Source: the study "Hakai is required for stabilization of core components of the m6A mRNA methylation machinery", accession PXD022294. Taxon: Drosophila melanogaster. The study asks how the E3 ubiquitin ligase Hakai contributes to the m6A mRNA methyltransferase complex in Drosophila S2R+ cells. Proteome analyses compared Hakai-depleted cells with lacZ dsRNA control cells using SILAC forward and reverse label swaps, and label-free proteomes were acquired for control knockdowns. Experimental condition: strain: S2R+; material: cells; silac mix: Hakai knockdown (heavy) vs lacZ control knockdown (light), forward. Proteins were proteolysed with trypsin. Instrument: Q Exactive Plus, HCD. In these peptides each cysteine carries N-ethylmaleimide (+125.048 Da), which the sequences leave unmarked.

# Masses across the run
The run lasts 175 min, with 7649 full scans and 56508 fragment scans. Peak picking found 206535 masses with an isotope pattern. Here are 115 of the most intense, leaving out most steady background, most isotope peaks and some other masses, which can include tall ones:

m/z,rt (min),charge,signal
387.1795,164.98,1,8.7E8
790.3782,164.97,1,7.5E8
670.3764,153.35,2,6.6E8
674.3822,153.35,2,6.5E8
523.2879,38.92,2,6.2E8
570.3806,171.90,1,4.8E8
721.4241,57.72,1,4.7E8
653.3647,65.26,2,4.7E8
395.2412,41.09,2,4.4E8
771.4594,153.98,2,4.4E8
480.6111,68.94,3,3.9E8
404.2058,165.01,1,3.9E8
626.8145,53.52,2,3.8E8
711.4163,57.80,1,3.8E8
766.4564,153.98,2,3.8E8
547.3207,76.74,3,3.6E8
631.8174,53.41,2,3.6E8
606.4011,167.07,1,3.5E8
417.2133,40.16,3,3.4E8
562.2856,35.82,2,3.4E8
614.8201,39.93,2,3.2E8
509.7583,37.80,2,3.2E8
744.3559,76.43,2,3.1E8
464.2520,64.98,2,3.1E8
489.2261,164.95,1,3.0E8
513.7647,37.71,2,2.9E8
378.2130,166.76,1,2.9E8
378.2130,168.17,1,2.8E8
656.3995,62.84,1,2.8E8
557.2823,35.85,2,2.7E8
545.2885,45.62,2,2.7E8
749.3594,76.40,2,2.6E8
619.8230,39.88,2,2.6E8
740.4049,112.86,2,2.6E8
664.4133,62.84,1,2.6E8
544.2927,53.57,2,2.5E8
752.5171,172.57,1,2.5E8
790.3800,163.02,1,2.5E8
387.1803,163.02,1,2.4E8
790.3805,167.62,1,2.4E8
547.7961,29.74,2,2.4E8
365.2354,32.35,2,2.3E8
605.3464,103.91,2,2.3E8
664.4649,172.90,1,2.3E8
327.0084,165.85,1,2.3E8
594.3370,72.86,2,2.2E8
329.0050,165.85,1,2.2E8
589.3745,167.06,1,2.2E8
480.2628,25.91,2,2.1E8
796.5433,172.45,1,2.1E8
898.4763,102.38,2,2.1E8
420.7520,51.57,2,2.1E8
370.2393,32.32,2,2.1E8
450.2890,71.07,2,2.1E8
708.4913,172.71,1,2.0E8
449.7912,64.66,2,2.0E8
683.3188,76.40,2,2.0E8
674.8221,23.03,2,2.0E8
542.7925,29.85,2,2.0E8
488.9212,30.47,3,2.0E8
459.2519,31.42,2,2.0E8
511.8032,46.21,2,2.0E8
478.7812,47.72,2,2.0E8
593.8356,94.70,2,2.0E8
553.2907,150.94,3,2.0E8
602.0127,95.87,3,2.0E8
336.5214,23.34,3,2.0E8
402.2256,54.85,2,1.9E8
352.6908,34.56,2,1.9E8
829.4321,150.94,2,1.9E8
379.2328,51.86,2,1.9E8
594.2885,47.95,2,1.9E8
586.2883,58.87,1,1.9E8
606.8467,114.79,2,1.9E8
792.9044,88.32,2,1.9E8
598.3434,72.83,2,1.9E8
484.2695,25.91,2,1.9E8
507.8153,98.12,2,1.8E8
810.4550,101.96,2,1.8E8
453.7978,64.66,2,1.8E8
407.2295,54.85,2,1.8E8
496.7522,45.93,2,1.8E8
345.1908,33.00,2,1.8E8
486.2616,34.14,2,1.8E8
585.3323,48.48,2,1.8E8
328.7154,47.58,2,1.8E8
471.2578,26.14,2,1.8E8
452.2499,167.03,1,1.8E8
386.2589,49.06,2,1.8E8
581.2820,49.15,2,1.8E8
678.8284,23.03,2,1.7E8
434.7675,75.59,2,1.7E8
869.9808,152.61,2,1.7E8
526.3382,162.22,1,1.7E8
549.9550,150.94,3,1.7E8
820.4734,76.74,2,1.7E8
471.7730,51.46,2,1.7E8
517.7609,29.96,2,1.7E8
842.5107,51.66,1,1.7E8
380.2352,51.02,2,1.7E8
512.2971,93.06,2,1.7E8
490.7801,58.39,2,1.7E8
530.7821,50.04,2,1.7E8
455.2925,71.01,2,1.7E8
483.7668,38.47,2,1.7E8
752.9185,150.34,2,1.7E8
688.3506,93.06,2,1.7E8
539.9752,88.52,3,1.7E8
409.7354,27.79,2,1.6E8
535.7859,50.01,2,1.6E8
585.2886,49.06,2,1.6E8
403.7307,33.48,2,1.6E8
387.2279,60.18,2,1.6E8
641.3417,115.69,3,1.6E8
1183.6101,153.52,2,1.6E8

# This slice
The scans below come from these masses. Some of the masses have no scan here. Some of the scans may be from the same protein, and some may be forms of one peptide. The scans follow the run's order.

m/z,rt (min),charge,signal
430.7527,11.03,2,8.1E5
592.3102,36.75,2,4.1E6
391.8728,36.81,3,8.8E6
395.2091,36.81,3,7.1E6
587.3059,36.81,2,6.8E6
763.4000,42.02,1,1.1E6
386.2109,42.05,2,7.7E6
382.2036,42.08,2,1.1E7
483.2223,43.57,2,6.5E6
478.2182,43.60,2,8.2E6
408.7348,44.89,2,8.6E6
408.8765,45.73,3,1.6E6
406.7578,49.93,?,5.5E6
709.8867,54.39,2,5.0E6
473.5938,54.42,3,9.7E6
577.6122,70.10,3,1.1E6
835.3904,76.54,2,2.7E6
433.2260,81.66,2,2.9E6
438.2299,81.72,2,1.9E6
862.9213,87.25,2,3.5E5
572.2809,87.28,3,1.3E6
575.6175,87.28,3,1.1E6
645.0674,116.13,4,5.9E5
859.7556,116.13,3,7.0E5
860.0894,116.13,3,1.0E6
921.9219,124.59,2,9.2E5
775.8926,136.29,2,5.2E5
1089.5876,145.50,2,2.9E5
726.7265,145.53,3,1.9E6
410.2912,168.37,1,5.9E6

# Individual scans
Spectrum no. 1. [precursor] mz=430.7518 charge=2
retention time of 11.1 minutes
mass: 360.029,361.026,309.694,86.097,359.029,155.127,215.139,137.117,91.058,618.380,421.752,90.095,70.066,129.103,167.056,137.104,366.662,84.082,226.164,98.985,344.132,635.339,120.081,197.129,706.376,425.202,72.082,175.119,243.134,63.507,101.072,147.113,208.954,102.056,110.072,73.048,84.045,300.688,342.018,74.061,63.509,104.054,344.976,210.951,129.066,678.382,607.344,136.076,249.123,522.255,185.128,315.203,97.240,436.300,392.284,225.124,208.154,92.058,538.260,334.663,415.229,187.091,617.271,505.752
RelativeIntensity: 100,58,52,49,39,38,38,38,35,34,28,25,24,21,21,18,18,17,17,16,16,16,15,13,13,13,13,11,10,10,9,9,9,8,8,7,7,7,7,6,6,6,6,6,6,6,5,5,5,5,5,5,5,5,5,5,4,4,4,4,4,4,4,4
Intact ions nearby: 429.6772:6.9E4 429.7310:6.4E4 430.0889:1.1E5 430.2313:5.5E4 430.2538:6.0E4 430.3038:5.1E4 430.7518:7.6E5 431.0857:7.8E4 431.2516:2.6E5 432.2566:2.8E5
Matched peaks:
mz,ion
70.066,imm(P)
84.045,imm(E-18)
86.097,imm(L/I)
102.056,imm(E)
137.117,y(1)-18
155.127,y(1)
208.154,y(2)-18
226.164,y(2)
425.202,b(3)
436.300,y(4)
522.255,b(4)
607.344,a(5)
635.339,b(5)
678.382,a(6)
706.376,b(6)
Assignment: R(+10)EEPLAK(+8) [0.50] / none of these [0.50]
Source protein: WD repeat-containing protein 26 homolog (CG7611, Q7K0L4), if the peptide is right

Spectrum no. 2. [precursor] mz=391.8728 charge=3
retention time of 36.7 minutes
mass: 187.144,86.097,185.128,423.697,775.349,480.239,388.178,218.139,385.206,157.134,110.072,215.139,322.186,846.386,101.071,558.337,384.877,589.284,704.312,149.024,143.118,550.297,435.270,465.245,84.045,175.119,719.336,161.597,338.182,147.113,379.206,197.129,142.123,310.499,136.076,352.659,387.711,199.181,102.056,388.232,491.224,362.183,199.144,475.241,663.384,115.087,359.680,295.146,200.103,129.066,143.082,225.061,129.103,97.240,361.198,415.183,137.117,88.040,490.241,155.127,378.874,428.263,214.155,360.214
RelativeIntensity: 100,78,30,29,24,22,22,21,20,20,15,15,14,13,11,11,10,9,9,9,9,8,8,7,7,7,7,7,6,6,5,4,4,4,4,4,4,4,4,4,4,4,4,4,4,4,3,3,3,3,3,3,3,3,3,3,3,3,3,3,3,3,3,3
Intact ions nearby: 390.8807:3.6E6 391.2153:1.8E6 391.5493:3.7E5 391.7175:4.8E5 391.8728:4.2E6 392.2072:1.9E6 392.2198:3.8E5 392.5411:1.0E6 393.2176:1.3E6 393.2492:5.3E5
Matched peaks:
mz,ion
86.097,imm(L/I)
88.040,imm(D)
110.072,imm(H)
115.087,AA-28 internal
136.076,imm(Y)
143.082,AA internal
157.134,LA-28 internal
175.119,y(1)
185.128,LA internal
187.144,a(2)
197.129,b(2)-18
215.139,b(2)
295.146,y(4)(2+)
338.182,y(2)
352.659,y(5)(2+)
388.178,y(6)(2+)
415.183,y(7)-17(2+)
423.697,y(7)(2+)
475.241,y(3)
480.239,y(8)(2+)
589.284,y(4)
704.312,y(5)
775.349,y(6)
846.386,y(7)
Assignment: TILAADNHYR [0.99]
Source protein: WD repeat-containing protein 26 homolog (CG7611, Q7K0L4)

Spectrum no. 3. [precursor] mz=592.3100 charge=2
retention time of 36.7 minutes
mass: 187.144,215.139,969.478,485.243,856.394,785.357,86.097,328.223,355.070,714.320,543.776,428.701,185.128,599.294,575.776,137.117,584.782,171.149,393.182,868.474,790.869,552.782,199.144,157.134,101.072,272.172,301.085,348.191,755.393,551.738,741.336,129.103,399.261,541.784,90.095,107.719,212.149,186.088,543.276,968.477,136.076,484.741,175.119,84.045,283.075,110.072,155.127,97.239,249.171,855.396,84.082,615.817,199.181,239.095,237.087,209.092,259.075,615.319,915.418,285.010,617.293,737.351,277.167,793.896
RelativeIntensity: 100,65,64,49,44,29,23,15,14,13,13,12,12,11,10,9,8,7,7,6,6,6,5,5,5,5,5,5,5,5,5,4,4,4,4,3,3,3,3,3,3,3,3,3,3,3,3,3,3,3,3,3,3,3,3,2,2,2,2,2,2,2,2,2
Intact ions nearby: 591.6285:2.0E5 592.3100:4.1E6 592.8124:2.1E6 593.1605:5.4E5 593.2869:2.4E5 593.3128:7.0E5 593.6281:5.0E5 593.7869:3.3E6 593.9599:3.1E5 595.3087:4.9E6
Compared with scan 2, the neutral mass is about 10.01 Da heavier. Shared peaks include scan 2's b(2). Shifted by that mass: scan 2's y(1) to 185.128, y(2) to 348.191, y(4) to 599.294, y(5) to 714.320, y(6) to 785.357.
Matched peaks:
mz,ion
86.097,imm(L/I)
110.072,imm(H)
136.076,imm(Y)
185.128,y(1)
187.144,a(2)
215.139,b(2)
328.223,b(3)
348.191,y(2)
393.182,y(6)(2+)
399.261,b(4)
428.701,y(7)(2+)
541.784,y(9)(2+)
599.294,y(4)
714.320,y(5)
785.357,y(6)
856.394,y(7)
969.478,y(8)
Assignment: TILAADNHYR(+10) [0.98]
Source protein: WD repeat-containing protein 26 homolog (CG7611, Q7K0L4)

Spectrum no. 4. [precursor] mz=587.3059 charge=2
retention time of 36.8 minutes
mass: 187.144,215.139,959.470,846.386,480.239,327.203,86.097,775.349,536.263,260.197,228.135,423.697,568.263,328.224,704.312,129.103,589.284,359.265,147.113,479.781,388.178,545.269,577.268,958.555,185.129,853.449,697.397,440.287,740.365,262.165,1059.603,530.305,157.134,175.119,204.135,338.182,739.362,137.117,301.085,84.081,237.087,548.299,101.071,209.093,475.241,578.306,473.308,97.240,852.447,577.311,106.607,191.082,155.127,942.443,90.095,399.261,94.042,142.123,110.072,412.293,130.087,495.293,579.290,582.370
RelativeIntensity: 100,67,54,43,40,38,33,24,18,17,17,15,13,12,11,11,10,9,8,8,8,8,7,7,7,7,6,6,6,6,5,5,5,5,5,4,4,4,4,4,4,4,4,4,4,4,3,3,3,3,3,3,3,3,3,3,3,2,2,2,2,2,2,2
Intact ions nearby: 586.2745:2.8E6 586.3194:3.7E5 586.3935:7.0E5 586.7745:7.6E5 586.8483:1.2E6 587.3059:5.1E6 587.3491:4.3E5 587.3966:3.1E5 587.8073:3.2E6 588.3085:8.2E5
Same neutral mass as scan 2, in a different charge state and at about the same time. Shared peaks include scan 2's y(3), y(4), y(5), y(6), y(6)(2+), y(7), y(7)(2+) and y(8)(2+).
Matched peaks:
mz,ion
86.097,imm(L/I)
110.072,imm(H)
157.134,LA-28 internal
175.119,y(1)
185.129,LA internal
187.144,a(2)
215.139,b(2)
328.224,b(3)
338.182,y(2)
388.178,y(6)(2+)
399.261,b(4)
423.697,y(7)(2+)
475.241,y(3)
480.239,y(8)(2+)
589.284,y(4)
704.312,y(5)
775.349,y(6)
846.386,y(7)
942.443,y(8)-17
959.470,y(8)
Assignment: TILAADNHYR [0.99]
Source protein: WD repeat-containing protein 26 homolog (CG7611, Q7K0L4)

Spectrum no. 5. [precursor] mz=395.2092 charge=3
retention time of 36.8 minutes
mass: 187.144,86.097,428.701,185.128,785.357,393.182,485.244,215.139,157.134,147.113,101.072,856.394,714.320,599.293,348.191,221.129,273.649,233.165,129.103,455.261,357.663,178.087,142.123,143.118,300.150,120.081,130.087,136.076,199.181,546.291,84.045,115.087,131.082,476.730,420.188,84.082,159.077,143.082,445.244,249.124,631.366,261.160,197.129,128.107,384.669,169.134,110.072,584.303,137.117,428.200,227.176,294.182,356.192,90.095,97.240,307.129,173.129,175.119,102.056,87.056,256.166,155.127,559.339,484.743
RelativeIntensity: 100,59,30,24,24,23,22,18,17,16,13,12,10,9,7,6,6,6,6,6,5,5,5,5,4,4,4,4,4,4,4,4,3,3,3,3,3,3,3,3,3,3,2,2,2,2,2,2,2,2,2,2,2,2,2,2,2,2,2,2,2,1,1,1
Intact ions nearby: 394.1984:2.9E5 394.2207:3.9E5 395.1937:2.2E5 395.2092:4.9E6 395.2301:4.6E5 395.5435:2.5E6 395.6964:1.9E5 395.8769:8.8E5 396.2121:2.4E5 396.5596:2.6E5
Same neutral mass as scan 3, at another charge and at about the same time. Shared peaks include that scan's y(1), y(2), y(4), y(5), y(6), y(6)(2+), y(7) and y(7)(2+).
Matched peaks:
mz,ion
86.097,imm(L/I)
87.056,imm(N)
110.072,imm(H)
115.087,AA-28 internal
136.076,imm(Y)
143.082,AA internal
185.128,y(1)
187.144,a(2)
197.129,b(2)-18
199.181,IL-28 internal
215.139,b(2)
227.176,IL internal
256.166,LAA internal
300.150,y(4)(2+)
348.191,y(2)
357.663,y(5)(2+)
384.669,y(6)-17(2+)
393.182,y(6)(2+)
420.188,y(7)-17(2+)
428.701,y(7)(2+)
476.730,y(8)-17(2+)
599.293,y(4)
714.320,y(5)
785.357,y(6)
856.394,y(7)
Assignment: TILAADNHYR(+10) [0.99]
Source protein: WD repeat-containing protein 26 homolog (CG7611, Q7K0L4)

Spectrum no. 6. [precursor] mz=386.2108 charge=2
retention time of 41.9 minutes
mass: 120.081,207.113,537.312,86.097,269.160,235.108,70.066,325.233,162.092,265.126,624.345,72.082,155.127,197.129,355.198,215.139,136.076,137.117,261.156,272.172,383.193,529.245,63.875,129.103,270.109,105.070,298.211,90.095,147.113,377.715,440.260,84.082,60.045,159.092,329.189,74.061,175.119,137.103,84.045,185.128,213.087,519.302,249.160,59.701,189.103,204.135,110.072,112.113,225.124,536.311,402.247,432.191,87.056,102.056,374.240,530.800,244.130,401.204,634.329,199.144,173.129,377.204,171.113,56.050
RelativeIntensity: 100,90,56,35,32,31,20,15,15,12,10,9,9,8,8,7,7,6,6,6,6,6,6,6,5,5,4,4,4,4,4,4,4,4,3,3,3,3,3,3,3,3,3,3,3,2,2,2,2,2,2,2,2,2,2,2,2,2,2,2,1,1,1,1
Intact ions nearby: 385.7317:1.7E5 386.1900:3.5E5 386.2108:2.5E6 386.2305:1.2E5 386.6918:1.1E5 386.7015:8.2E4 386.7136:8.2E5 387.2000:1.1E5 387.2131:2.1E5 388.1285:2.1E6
Matched peaks:
mz,ion
60.045,imm(S)
70.066,imm(P)
86.097,imm(L/I)
120.081,imm(F)
137.117,y(1)-18
155.127,y(1)
171.113,GL internal
207.113,a(2)
213.087,PD internal
235.108,b(2)
269.160,y(5)(2+)
270.109,PDG internal
325.233,y(3)
377.204,parent-18(2+)
383.193,PDGL internal
440.260,y(4)
519.302,y(5)-18
537.312,y(5)
624.345,y(6)
Assignment: FSPDGLK(+8) [0.98]
Source protein: WD repeat-containing protein 26 homolog (CG7611, Q7K0L4)

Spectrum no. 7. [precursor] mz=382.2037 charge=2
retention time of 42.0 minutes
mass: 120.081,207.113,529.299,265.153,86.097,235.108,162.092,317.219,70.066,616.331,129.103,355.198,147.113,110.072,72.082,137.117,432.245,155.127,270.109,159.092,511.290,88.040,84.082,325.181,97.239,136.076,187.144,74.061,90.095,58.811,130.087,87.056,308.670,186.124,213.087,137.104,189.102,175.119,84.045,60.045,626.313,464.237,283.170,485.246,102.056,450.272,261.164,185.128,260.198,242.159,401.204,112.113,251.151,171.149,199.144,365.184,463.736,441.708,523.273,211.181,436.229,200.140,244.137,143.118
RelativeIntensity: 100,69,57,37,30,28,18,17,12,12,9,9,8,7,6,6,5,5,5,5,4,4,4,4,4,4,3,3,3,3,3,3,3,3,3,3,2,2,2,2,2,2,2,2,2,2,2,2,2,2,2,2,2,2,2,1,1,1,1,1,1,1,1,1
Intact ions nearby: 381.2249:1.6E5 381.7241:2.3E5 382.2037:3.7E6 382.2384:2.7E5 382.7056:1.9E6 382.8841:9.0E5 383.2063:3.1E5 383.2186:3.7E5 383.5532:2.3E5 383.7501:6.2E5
Against scan 6, the neutral mass is about 8.01 Da lighter. Shared peaks include scan 6's b(2). Shifted by that mass, divided by the ion's charge: that scan's y(1) to 147.113, y(3) to 317.219, y(4) to 432.245, y(5) to 529.299, y(5)(2+) to 265.153.
Matched peaks:
mz,ion
60.045,imm(S)
70.066,imm(P)
84.082,imm(K-17)
86.097,imm(L/I)
88.040,imm(D)
120.081,imm(F)
129.103,y(1)-18
130.087,y(1)-17
147.113,y(1)
207.113,a(2)
213.087,PD internal
235.108,b(2)
260.198,y(2)
265.153,y(5)(2+)
270.109,PDG internal
308.670,y(6)(2+)
317.219,y(3)
432.245,y(4)
511.290,y(5)-18
529.299,y(5)
616.331,y(6)
Assignment: FSPDGLK [0.99]
Source protein: WD repeat-containing protein 26 homolog (CG7611, Q7K0L4)

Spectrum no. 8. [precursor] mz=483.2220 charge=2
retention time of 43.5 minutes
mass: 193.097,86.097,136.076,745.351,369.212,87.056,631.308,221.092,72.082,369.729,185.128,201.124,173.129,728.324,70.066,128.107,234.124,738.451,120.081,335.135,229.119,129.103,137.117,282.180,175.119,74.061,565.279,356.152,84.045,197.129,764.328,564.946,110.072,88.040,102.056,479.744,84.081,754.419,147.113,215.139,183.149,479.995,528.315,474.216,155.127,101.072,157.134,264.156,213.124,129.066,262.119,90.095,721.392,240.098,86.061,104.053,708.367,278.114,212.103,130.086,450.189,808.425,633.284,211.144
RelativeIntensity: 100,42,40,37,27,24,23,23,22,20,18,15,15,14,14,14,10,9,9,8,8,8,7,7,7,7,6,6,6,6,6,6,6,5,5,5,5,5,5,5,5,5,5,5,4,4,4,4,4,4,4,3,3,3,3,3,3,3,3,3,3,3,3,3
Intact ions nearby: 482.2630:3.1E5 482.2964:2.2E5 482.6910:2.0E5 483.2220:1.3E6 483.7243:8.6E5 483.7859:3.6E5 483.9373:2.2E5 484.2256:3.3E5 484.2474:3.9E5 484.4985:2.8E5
Matched peaks:
mz,ion
70.066,imm(P)
87.056,imm(N)
88.040,imm(D)
120.081,imm(F)
136.076,imm(Y)
185.128,y(1)
193.097,a(2)
221.092,b(2)
234.124,NF-28 internal
262.119,NF internal
278.114,YN internal
282.180,y(2)
335.135,b(3)
369.212,y(3)
474.216,parent-18(2+)
631.308,y(5)
728.324,y(6)-17
745.351,y(6)
Assignment: GYNFDSPR(+10) [0.98]
Source protein: WD repeat-containing protein 26 homolog (CG7611, Q7K0L4)

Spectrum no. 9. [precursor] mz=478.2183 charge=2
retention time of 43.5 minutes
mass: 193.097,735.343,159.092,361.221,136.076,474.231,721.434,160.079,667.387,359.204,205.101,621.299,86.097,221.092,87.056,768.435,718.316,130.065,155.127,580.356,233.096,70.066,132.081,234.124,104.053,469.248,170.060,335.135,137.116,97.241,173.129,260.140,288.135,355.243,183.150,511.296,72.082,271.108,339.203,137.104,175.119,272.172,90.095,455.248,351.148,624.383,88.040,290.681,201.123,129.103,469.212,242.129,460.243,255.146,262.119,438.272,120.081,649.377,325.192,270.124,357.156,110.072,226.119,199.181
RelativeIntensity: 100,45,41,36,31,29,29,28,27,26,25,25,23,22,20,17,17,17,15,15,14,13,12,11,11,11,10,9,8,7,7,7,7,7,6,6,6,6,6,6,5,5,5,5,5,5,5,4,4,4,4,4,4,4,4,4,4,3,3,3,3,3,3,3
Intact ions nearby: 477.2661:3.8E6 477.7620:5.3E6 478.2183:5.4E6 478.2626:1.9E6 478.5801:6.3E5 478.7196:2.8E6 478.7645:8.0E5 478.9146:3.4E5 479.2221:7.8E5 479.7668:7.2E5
Against scan 8, this peptide measures about 10.01 Da lighter. The peaks in common include that scan's b(2) and b(3). Shifted by that mass: scan 8's y(1) to 175.119, y(2) to 272.172, y(3) to 359.204, y(5) to 621.299, y(6) to 735.343.
Matched peaks:
mz,ion
70.066,imm(P)
87.056,imm(N)
88.040,imm(D)
120.081,imm(F)
136.076,imm(Y)
175.119,y(1)
193.097,a(2)
221.092,b(2)
255.146,y(2)-17
272.172,y(2)
335.135,b(3)
359.204,y(3)
469.212,parent-18(2+)
474.231,y(4)
621.299,y(5)
718.316,y(6)-17
735.343,y(6)
Assignment: GYNFDSPR [0.99]
Source protein: WD repeat-containing protein 26 homolog (CG7611, Q7K0L4)

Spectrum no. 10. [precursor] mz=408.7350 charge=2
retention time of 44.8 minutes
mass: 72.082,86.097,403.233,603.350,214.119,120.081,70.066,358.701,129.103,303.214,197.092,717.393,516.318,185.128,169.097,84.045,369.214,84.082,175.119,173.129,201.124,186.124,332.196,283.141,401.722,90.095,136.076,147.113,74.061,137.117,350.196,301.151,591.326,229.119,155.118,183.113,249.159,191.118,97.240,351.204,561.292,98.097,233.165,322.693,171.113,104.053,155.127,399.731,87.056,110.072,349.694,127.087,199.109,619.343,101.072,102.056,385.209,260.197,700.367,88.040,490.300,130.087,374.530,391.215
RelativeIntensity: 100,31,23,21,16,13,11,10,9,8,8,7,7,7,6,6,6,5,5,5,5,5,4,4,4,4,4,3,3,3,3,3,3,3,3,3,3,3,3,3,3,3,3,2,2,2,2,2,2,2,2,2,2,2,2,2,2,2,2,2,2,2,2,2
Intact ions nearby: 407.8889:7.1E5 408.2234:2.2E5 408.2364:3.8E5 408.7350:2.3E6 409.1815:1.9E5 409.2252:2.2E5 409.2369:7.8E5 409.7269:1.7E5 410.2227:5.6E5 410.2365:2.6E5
Matched peaks:
mz,ion
72.082,imm(V)
86.097,imm(L/I)
87.056,imm(N)
120.081,imm(F)
173.129,SI-28 internal
183.113,SI-18 internal
185.128,y(1)
186.124,a(2)
197.092,b(2)-17
201.124,SI internal
214.119,b(2)
283.141,b(3)-18
301.151,b(3)
332.196,y(2)
350.196,y(6)-18(2+)
399.731,parent-18(2+)
403.233,y(3)
516.318,y(4)
603.350,y(5)
700.367,y(6)-17
717.393,y(6)
Assignment: VNSIAFR(+10) [0.99]
Source protein: WD repeat-containing protein 26 homolog (CG7611, Q7K0L4)

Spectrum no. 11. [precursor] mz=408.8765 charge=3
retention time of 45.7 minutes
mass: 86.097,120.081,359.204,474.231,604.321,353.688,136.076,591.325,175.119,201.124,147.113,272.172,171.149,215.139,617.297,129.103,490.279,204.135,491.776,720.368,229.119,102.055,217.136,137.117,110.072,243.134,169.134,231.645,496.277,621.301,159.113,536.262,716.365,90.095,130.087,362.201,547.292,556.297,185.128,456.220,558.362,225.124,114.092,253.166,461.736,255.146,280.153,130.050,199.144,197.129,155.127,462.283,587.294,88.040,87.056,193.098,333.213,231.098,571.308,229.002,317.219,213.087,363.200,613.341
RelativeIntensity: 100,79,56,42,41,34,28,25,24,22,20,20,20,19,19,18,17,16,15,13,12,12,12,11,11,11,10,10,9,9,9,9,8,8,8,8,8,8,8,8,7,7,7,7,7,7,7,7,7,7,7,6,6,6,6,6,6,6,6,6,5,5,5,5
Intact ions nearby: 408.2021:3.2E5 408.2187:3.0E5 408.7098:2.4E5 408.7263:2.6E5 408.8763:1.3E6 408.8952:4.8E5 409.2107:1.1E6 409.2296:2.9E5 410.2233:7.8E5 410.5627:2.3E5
Relative to scan 9, this peptide measures about 269.19 Da heavier. Recurring here: scan 9's y(1), y(2), y(3), y(4) and y(5). Shifted by that mass: that scan's b(2) to 490.279 (b(4) here), b(3) to 604.321 (b(5) here).
Matched peaks:
mz,ion
86.097,imm(L/I)
87.056,imm(N)
88.040,imm(D)
120.081,imm(F)
136.076,imm(Y)
175.119,y(1)
253.166,b(2)-17
255.146,y(2)-17
272.172,y(2)
359.204,y(3)
456.220,y(4)-18
462.283,a(4)
474.231,y(4)
490.279,b(4)
587.294,b(5)-17
604.321,b(5)
621.301,y(5)
Assignment: IRGYNFDSPR [0.99]
Source protein: WD repeat-containing protein 26 homolog (CG7611, Q7K0L4)

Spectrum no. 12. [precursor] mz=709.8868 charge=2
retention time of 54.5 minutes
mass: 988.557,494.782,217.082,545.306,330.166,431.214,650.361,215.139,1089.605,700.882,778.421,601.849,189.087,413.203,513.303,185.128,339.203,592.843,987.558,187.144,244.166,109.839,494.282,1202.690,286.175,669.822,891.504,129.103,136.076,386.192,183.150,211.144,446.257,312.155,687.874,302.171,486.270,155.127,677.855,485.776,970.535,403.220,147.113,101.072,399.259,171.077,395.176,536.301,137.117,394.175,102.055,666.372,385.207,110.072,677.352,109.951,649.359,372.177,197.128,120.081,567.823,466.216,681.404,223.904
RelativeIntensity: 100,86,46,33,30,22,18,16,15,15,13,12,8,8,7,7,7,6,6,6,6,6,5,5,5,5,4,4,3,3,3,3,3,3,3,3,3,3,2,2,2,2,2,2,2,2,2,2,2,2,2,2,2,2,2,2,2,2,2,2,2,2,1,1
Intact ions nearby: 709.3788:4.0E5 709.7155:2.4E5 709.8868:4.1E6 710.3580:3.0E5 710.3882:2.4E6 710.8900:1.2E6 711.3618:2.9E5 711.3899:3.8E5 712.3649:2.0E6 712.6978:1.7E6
Matched peaks:
mz,ion
101.072,imm(Q)
102.055,imm(E)
110.072,imm(H)
183.150,PL-28 internal
185.128,y(1)
187.144,LT-28 internal
189.087,a(2)
197.128,LT-18 internal
211.144,PL internal
215.139,LT internal
217.082,b(2)
286.175,y(2)
302.171,a(3)
312.155,b(3)-18
330.166,b(3)
339.203,PLQ internal
399.259,y(3)
403.220,a(4)
413.203,b(4)-18
431.214,b(4)
446.257,y(7)(2+)
485.776,y(8)-18(2+)
486.270,y(8)-17(2+)
494.782,y(8)(2+)
513.303,y(4)
536.301,y(9)-18(2+)
545.306,y(9)(2+)
592.843,y(10)-18(2+)
601.849,y(10)(2+)
650.361,y(5)
666.372,y(11)(2+)
700.882,parent-18(2+)
778.421,y(6)
891.504,y(7)
988.557,y(8)
1089.605,y(9)
1202.690,y(10)
Assignment: SELTPLQHNITR(+10) [0.99]
Source protein: WD repeat-containing protein 26 homolog (CG7611, Q7K0L4)

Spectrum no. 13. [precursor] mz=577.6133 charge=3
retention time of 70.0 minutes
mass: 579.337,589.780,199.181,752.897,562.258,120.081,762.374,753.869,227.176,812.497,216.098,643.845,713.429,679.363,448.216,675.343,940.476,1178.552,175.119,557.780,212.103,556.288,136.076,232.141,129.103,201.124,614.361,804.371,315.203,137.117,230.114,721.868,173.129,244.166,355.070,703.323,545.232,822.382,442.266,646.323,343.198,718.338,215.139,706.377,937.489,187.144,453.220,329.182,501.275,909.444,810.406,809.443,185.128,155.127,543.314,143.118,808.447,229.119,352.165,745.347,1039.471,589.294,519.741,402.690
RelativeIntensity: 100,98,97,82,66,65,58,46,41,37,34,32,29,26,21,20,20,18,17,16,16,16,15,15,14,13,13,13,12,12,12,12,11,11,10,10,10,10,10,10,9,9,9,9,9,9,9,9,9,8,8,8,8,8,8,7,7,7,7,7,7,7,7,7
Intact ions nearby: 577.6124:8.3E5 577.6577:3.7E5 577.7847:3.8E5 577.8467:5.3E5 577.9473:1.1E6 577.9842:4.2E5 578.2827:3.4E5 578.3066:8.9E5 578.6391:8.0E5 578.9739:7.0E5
Matched peaks:
mz,ion
120.081,imm(F)
175.119,y(1)
216.098,y(4)-17(2+)
352.165,b(6)-18(2+)
402.690,b(7)-18(2+)
448.216,y(4)
519.741,b(9)-18(2+)
545.232,y(5)-17
556.288,b(5)-18
562.258,y(5)
675.343,y(6)
703.323,b(6)-18
745.347,y(7)-17
762.374,y(7)
804.371,b(7)-18
822.382,b(7)
909.444,y(8)
Assignment: EPHPIM(ox)TFSINSADR [0.90]
Source protein: WD repeat-containing protein 26 homolog (CG7611, Q7K0L4)

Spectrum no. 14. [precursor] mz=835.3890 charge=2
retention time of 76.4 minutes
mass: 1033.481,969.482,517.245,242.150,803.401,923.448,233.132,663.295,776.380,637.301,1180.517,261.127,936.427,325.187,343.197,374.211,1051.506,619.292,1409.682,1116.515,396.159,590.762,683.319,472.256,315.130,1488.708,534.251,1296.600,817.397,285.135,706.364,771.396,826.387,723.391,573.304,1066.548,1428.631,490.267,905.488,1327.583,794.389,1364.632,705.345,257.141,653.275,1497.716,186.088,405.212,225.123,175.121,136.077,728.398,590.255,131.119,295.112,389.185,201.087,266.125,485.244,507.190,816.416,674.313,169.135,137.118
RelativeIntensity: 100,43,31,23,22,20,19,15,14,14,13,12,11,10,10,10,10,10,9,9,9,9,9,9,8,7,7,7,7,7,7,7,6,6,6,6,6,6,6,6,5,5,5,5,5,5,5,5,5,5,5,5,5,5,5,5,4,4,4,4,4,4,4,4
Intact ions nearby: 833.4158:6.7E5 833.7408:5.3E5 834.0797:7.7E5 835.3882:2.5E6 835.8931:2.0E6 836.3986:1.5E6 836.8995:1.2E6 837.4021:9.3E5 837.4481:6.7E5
Matched peaks:
mz,ion
175.121,y(1)
225.123,b(2)-17
242.150,b(2)
295.112,FM(ox) internal
325.187,b(3)-18
343.197,b(3)
396.159,TFM(ox) internal
472.256,b(4)-18
490.267,b(4)
517.245,y(9)(2+)
573.304,b(5)-64
590.762,y(10)(2+)
619.292,b(5)-18
637.301,b(5)
653.275,y(5)
826.387,parent-18(2+)
936.427,y(8)
1033.481,y(9)
1116.515,y(10)-64
1180.517,y(10)
1327.583,y(11)
1364.632,y(12)-64
1428.631,y(12)
Assignment: LQTFM(ox)PPSVMM(diox)SPR [0.45] / LQTFM(ox)PPSVM(diox)MSPR [0.40]
Source protein: WD repeat-containing protein 26 homolog (CG7611, Q7K0L4)

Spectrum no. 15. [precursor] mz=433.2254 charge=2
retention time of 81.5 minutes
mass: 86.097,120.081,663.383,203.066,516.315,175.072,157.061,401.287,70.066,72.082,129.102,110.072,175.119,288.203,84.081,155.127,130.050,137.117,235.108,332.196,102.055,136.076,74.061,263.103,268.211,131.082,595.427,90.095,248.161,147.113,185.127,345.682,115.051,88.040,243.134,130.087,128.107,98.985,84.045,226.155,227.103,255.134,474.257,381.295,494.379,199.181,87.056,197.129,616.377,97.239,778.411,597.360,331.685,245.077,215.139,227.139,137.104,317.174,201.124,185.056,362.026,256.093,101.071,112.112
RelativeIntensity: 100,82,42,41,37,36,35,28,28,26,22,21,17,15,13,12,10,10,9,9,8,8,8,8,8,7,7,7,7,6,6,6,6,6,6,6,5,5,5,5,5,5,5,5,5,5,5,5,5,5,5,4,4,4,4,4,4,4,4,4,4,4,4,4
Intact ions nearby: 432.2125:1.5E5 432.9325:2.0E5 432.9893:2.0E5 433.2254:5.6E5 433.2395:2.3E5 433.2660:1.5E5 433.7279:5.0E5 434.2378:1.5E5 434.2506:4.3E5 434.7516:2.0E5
Matched peaks:
mz,ion
86.097,imm(L/I)
88.040,imm(D)
120.081,imm(F)
175.072,a(2)
175.119,y(1)
185.056,b(2)-18
203.066,b(2)
235.108,DF-28 internal
263.103,DF internal
288.203,y(2)
332.196,y(5)(2+)
401.287,y(3)
516.315,y(4)
663.383,y(5)
778.411,y(6)
Assignment: SDFDILR [0.99]
Source protein: WD repeat-containing protein 26 homolog (CG7611, Q7K0L4)

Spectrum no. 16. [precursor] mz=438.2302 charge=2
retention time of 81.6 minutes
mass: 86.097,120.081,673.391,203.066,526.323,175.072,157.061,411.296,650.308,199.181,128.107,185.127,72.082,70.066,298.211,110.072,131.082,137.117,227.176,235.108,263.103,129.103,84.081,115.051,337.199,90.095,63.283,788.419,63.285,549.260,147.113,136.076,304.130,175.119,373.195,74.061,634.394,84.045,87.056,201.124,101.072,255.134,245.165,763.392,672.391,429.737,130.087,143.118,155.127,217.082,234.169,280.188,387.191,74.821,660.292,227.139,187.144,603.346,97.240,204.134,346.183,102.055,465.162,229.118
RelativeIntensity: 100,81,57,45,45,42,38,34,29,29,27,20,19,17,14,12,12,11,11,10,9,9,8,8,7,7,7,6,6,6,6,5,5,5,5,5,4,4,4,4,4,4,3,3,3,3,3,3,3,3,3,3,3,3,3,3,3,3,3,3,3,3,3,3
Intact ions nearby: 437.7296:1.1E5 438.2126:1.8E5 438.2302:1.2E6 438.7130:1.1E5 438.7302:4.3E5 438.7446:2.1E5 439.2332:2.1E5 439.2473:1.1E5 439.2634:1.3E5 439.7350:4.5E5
Compared with scan 15, the neutral mass is about 10.01 Da heavier. Shared peaks include scan 15's b(2). Moved by the same mass: scan 15's y(1) to 185.127, y(2) to 298.211, y(3) to 411.296, y(4) to 526.323, y(5) to 673.391.
Matched peaks:
mz,ion
86.097,imm(L/I)
120.081,imm(F)
175.072,a(2)
185.127,y(1)
199.181,IL-28 internal
201.124,DI-28 internal
203.066,b(2)
227.176,IL internal
229.118,DI internal
235.108,DF-28 internal
263.103,DF internal
298.211,y(2)
337.199,y(5)(2+)
411.296,y(3)
465.162,b(4)
526.323,y(4)
673.391,y(5)
788.419,y(6)
Assignment: SDFDILR(+10) [0.99]
Source protein: WD repeat-containing protein 26 homolog (CG7611, Q7K0L4)

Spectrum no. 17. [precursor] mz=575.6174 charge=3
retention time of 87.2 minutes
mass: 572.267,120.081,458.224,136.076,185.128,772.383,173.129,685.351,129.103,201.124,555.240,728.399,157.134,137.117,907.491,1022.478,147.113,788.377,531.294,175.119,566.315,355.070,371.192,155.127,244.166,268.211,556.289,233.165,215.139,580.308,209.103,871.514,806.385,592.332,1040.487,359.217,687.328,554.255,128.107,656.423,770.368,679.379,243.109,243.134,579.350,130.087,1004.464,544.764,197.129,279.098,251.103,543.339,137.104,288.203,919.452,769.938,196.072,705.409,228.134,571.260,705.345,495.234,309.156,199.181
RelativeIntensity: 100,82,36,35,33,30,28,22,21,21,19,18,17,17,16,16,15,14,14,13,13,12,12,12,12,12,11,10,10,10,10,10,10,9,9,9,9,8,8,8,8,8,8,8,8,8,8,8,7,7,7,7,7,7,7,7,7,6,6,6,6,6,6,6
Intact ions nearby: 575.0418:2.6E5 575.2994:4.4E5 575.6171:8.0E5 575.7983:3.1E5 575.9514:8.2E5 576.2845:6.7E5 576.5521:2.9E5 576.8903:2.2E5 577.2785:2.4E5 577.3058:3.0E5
Matched peaks:
mz,ion
120.081,imm(F)
173.129,SI-28 internal
185.128,y(1)
201.124,SI internal
228.134,IN internal
371.192,y(3)
458.224,y(4)
554.255,y(5)-18
555.240,y(5)-17
556.289,b(5)-18
572.267,y(5)
685.351,y(6)
687.328,b(6)-18
705.345,b(6)
772.383,y(7)
788.377,b(7)-18
806.385,b(7)
919.452,y(8)
1022.478,b(9)-18
1040.487,b(9)
Assignment: EPHPIMTFSINSADR(+10) [0.99]
Source protein: WD repeat-containing protein 26 homolog (CG7611, Q7K0L4)

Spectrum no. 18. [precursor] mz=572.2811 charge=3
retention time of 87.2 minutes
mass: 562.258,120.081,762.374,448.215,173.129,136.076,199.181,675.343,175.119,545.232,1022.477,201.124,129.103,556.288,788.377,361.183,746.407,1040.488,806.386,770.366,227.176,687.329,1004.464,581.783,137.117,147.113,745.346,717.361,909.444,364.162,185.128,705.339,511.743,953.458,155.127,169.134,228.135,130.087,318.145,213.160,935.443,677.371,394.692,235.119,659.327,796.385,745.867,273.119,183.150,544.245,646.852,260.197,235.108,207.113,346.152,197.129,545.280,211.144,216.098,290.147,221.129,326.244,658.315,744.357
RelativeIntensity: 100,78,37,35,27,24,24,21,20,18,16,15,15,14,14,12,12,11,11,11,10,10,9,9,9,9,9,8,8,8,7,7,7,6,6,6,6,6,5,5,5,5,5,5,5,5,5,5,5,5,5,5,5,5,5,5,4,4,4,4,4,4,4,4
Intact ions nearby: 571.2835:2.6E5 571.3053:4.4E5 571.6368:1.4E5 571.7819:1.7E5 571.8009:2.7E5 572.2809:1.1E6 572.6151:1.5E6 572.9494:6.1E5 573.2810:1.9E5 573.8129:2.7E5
Against scan 17, this peptide measures about 10.01 Da lighter. The peaks in common include scan 17's b(6), b(7) and b(9). Moved by the same mass: scan 17's y(1) to 175.119, y(3) to 361.183, y(4) to 448.215, y(5) to 562.258, y(6) to 675.343.
Matched peaks:
mz,ion
120.081,imm(F)
173.129,SI-28 internal
175.119,y(1)
183.150,PI-28 internal
201.124,SI internal
207.113,FS-28 internal
211.144,PI internal
216.098,y(4)-17(2+)
228.135,IN internal
235.108,FS internal
235.119,PH internal
273.119,y(2)-17
290.147,y(2)
346.152,b(3)-18
361.183,y(3)
364.162,b(3)
394.692,b(7)-18(2+)
448.215,y(4)
511.743,b(9)-18(2+)
544.245,y(5)-18
545.232,y(5)-17
556.288,b(5)-18
562.258,y(5)
658.315,y(6)-17
675.343,y(6)
687.329,b(6)-18
705.339,b(6)
744.357,y(7)-18
745.346,y(7)-17
762.374,y(7)
788.377,b(7)-18
806.386,b(7)
909.444,y(8)
935.443,b(8)-18
953.458,b(8)
1022.477,b(9)-18
1040.488,b(9)
Assignment: EPHPIMTFSINSADR [0.99]
Source protein: WD repeat-containing protein 26 homolog (CG7611, Q7K0L4)

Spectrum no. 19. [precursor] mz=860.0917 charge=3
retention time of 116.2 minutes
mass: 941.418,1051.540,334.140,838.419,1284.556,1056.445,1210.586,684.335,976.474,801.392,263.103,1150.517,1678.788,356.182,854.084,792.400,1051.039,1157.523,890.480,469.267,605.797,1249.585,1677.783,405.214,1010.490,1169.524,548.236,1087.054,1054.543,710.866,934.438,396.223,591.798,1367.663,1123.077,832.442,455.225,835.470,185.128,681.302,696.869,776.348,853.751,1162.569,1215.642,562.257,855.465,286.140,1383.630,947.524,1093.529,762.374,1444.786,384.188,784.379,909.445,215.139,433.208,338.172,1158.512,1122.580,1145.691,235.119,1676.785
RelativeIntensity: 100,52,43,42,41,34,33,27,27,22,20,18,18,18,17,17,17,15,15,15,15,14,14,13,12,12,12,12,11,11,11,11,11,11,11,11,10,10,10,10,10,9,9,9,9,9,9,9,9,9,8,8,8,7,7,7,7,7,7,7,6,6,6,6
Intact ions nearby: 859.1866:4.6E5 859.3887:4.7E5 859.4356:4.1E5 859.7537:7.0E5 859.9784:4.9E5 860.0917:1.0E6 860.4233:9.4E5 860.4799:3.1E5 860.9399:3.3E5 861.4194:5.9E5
Matched peaks:
mz,ion
338.172,y(6)(2+)
455.225,y(8)(2+)
562.257,y(5)
605.797,b(10)(2+)
684.335,y(12)(2+)
710.866,b(12)(2+)
762.374,y(7)
784.379,b(13)(2+)
792.400,y(20)(3+)
801.392,y(14)(2+)
838.419,parent-64(3+)
853.751,parent-18(3+)
854.084,parent-17(3+)
909.445,y(8)
976.474,b(8)
1010.490,y(9)
1093.529,y(10)-64
1157.523,y(10)
1210.586,b(10)
1367.663,y(12)
Assignment: SDFDILREPHPIM(ox)TFSINSADR selected as M+1 [0.90]
Source protein: WD repeat-containing protein 26 homolog (CG7611, Q7K0L4)

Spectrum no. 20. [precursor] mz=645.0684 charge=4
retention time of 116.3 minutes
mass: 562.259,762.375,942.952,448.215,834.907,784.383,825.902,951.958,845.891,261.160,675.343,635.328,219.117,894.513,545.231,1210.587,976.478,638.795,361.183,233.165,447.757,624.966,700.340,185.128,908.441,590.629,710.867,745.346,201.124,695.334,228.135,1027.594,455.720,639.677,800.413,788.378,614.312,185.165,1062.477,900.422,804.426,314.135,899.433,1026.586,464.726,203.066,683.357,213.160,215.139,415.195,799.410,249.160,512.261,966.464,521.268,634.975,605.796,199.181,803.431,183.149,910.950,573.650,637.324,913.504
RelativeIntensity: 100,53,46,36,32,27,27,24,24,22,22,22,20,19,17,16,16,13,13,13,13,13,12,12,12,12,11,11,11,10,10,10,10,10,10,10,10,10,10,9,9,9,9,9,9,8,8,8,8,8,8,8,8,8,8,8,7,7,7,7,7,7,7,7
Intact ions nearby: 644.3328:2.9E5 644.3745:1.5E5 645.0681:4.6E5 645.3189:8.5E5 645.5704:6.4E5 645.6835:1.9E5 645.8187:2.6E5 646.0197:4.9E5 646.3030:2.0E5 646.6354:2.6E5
Compared with scan 13, this peptide measures about 846.43 Da heavier. Shared peaks include that scan's y(4), y(5), y(6) and y(7).
Matched peaks:
mz,ion
201.124,SI internal
203.066,b(2)
228.135,IN internal
361.183,y(3)
448.215,y(4)
545.231,y(5)-17
562.259,y(5)
605.796,b(10)(2+)
634.975,b(16)(3+)
675.343,y(6)
710.867,b(12)(2+)
745.346,y(7)-17
762.375,y(7)
784.383,b(13)(2+)
825.902,b(14)-18(2+)
834.907,b(14)(2+)
899.433,b(15)-18(2+)
908.441,b(15)(2+)
942.952,b(16)-18(2+)
951.958,b(16)(2+)
976.478,b(8)
1210.587,b(10)
Assignment: SDFDILREPHPIM(ox)TFSINSADR [0.99]
Source protein: WD repeat-containing protein 26 homolog (CG7611, Q7K0L4)

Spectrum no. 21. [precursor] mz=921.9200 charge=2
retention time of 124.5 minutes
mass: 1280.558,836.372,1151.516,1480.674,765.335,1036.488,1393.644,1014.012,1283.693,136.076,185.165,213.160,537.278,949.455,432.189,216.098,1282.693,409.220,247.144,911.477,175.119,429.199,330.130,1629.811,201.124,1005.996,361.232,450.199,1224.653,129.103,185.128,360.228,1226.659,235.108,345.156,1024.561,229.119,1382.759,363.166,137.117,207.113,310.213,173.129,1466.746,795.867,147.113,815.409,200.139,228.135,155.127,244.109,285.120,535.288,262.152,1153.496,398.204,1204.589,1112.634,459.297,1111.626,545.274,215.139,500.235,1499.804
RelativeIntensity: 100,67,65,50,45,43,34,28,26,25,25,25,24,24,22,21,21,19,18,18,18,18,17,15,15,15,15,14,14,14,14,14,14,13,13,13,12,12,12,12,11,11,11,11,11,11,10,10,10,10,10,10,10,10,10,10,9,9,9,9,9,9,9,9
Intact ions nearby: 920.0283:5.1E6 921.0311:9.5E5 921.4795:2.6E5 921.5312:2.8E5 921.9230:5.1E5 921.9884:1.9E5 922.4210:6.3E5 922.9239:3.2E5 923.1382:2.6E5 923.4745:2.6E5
Matched peaks:
mz,ion
173.129,SL-28 internal
175.119,y(1)
185.128,LA internal
201.124,SL internal
207.113,a(2)
216.098,SQ internal
235.108,b(2)
262.152,y(2)
345.156,b(3)-18
363.166,b(3)
409.220,y(3)
432.189,b(4)-18
450.199,b(4)
537.278,y(5)
545.274,b(5)-18
765.335,y(6)
795.867,y(14)-18(2+)
836.372,y(7)
949.455,y(8)
1036.488,y(9)
1151.516,y(10)
1280.558,y(11)
1393.644,y(12)
1480.674,y(13)
Assignment: FSQSLEDSLACGAFSR [0.99]
Source protein: WD repeat-containing protein 26 homolog (CG7611, Q7K0L4)

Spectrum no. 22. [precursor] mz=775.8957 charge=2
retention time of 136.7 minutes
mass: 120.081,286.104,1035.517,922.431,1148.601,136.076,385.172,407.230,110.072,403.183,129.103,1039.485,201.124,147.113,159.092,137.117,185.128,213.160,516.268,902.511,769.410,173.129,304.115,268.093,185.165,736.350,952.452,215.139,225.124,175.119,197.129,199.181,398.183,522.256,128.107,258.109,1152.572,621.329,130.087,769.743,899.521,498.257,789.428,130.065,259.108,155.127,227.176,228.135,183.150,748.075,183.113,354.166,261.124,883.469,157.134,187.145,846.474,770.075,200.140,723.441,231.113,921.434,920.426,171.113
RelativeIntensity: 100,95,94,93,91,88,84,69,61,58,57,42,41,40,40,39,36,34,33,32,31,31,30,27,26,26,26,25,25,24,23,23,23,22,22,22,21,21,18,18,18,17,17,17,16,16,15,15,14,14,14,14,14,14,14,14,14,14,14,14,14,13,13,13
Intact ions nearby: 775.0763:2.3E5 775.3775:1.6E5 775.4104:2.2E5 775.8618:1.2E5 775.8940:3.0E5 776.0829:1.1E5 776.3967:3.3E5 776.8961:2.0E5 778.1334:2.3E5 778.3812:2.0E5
Matched peaks:
mz,ion
129.103,y(1)-18
130.087,y(1)-17
136.076,imm(Y)
147.113,y(1)
159.092,imm(W)
173.129,TV-28 internal
183.113,TV-18 internal
185.165,VI-28 internal
199.181,II-28 internal
201.124,TV internal
213.160,VI internal
227.176,II internal
261.124,PY internal
286.104,b(3)-18
304.115,b(3)
385.172,b(4)-18
403.183,b(4)
407.230,y(3)
498.257,b(5)-18
516.268,b(5)
522.256,y(4)
621.329,y(5)
736.350,y(6)
922.431,y(7)
1035.517,y(8)
1148.601,y(9)
Assignment: DSTVIIWDVDPYK [0.99]
Source protein: WD repeat-containing protein 26 homolog (CG7611, Q7K0L4)

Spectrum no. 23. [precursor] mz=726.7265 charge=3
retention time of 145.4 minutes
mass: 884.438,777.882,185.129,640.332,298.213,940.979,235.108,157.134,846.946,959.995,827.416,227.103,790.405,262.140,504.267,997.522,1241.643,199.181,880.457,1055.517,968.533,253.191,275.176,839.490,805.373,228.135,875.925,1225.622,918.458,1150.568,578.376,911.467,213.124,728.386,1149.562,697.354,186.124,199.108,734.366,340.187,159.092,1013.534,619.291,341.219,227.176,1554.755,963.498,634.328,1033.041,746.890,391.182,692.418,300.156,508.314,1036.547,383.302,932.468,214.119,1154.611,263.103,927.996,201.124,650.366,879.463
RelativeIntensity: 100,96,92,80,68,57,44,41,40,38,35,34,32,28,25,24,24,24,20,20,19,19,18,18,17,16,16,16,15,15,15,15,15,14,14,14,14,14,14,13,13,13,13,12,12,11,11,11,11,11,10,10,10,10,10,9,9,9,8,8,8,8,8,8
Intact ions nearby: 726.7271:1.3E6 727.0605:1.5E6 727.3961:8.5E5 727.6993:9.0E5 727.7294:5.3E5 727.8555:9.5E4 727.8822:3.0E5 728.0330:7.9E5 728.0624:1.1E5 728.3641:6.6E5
Matched peaks:
mz,ion
157.134,a(2)
159.092,imm(W)
185.129,b(2)
186.124,NV-28 internal
199.181,LL-28 internal
214.119,NV internal
227.176,LL internal
228.135,LN internal
262.140,y(2)
298.213,b(3)
341.219,LLN internal
391.182,y(3)
504.267,y(4)
508.314,b(5)-17
619.291,y(5)
734.366,y(12)(2+)
777.882,y(13)(2+)
805.373,y(6)
827.416,y(14)(2+)
875.925,y(15)-17(2+)
884.438,y(15)(2+)
918.458,y(7)
932.468,y(16)-17(2+)
940.979,y(16)(2+)
997.522,y(17)(2+)
1033.041,y(18)(2+)
1055.517,y(8)
1225.622,y(10)
1554.755,y(13)
Assignment: LALLNVSNQGLHLWDIEDK [0.99]
Source protein: WD repeat-containing protein 26 homolog (CG7611, Q7K0L4)

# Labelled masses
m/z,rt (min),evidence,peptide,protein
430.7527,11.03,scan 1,R(+10)EEPLAK(+8) (only a guess),"CG7611, if the peptide is right"
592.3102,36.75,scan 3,TILAADNHYR(+10),CG7611
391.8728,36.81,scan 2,TILAADNHYR,CG7611
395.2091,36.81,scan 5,TILAADNHYR(+10),CG7611
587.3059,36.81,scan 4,TILAADNHYR,CG7611
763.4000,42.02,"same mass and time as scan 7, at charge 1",FSPDGLK,CG7611
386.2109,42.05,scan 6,FSPDGLK(+8),CG7611
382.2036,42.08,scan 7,FSPDGLK,CG7611
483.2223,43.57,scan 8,GYNFDSPR(+10),CG7611
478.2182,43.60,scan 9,GYNFDSPR,CG7611
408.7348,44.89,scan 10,VNSIAFR(+10),CG7611
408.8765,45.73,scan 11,IRGYNFDSPR,CG7611
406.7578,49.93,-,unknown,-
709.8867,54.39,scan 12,SELTPLQHNITR(+10),CG7611
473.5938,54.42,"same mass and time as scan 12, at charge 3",SELTPLQHNITR(+10),CG7611
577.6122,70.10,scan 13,EPHPIM(ox)TFSINSADR,CG7611
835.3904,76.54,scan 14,LQTFM(ox)PPSVMM(diox)SPR (site uncertain),CG7611
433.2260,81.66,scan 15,SDFDILR,CG7611
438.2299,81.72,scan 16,SDFDILR(+10),CG7611
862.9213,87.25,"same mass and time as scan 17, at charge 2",EPHPIMTFSINSADR(+10),CG7611
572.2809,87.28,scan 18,EPHPIMTFSINSADR,CG7611
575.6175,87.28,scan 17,EPHPIMTFSINSADR(+10),CG7611
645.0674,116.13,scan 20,SDFDILREPHPIM(ox)TFSINSADR,CG7611
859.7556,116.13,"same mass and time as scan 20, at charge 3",SDFDILREPHPIM(ox)TFSINSADR,CG7611
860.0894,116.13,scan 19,SDFDILREPHPIM(ox)TFSINSADR selected as M+1,CG7611
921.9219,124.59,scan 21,FSQSLEDSLACGAFSR,CG7611
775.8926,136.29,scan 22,DSTVIIWDVDPYK,CG7611
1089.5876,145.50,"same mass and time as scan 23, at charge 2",LALLNVSNQGLHLWDIEDK,CG7611
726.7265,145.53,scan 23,LALLNVSNQGLHLWDIEDK,CG7611
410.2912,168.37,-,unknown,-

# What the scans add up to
- Scans 2, 3, 4, 5, 6, 7, 8, 9, 10, 11, 12, 13, 14, 15, 16, 17, 18, 19, 20, 21, 22 and 23: 13 peptides of WD repeat-containing protein 26 homolog (CG7611, Q7K0L4). These scans cover residues 197-208, 245-258, 322-328, 335-347, 401-416, 448-454 and 459-519 of its 630 residues. Scan 1 may belong here too.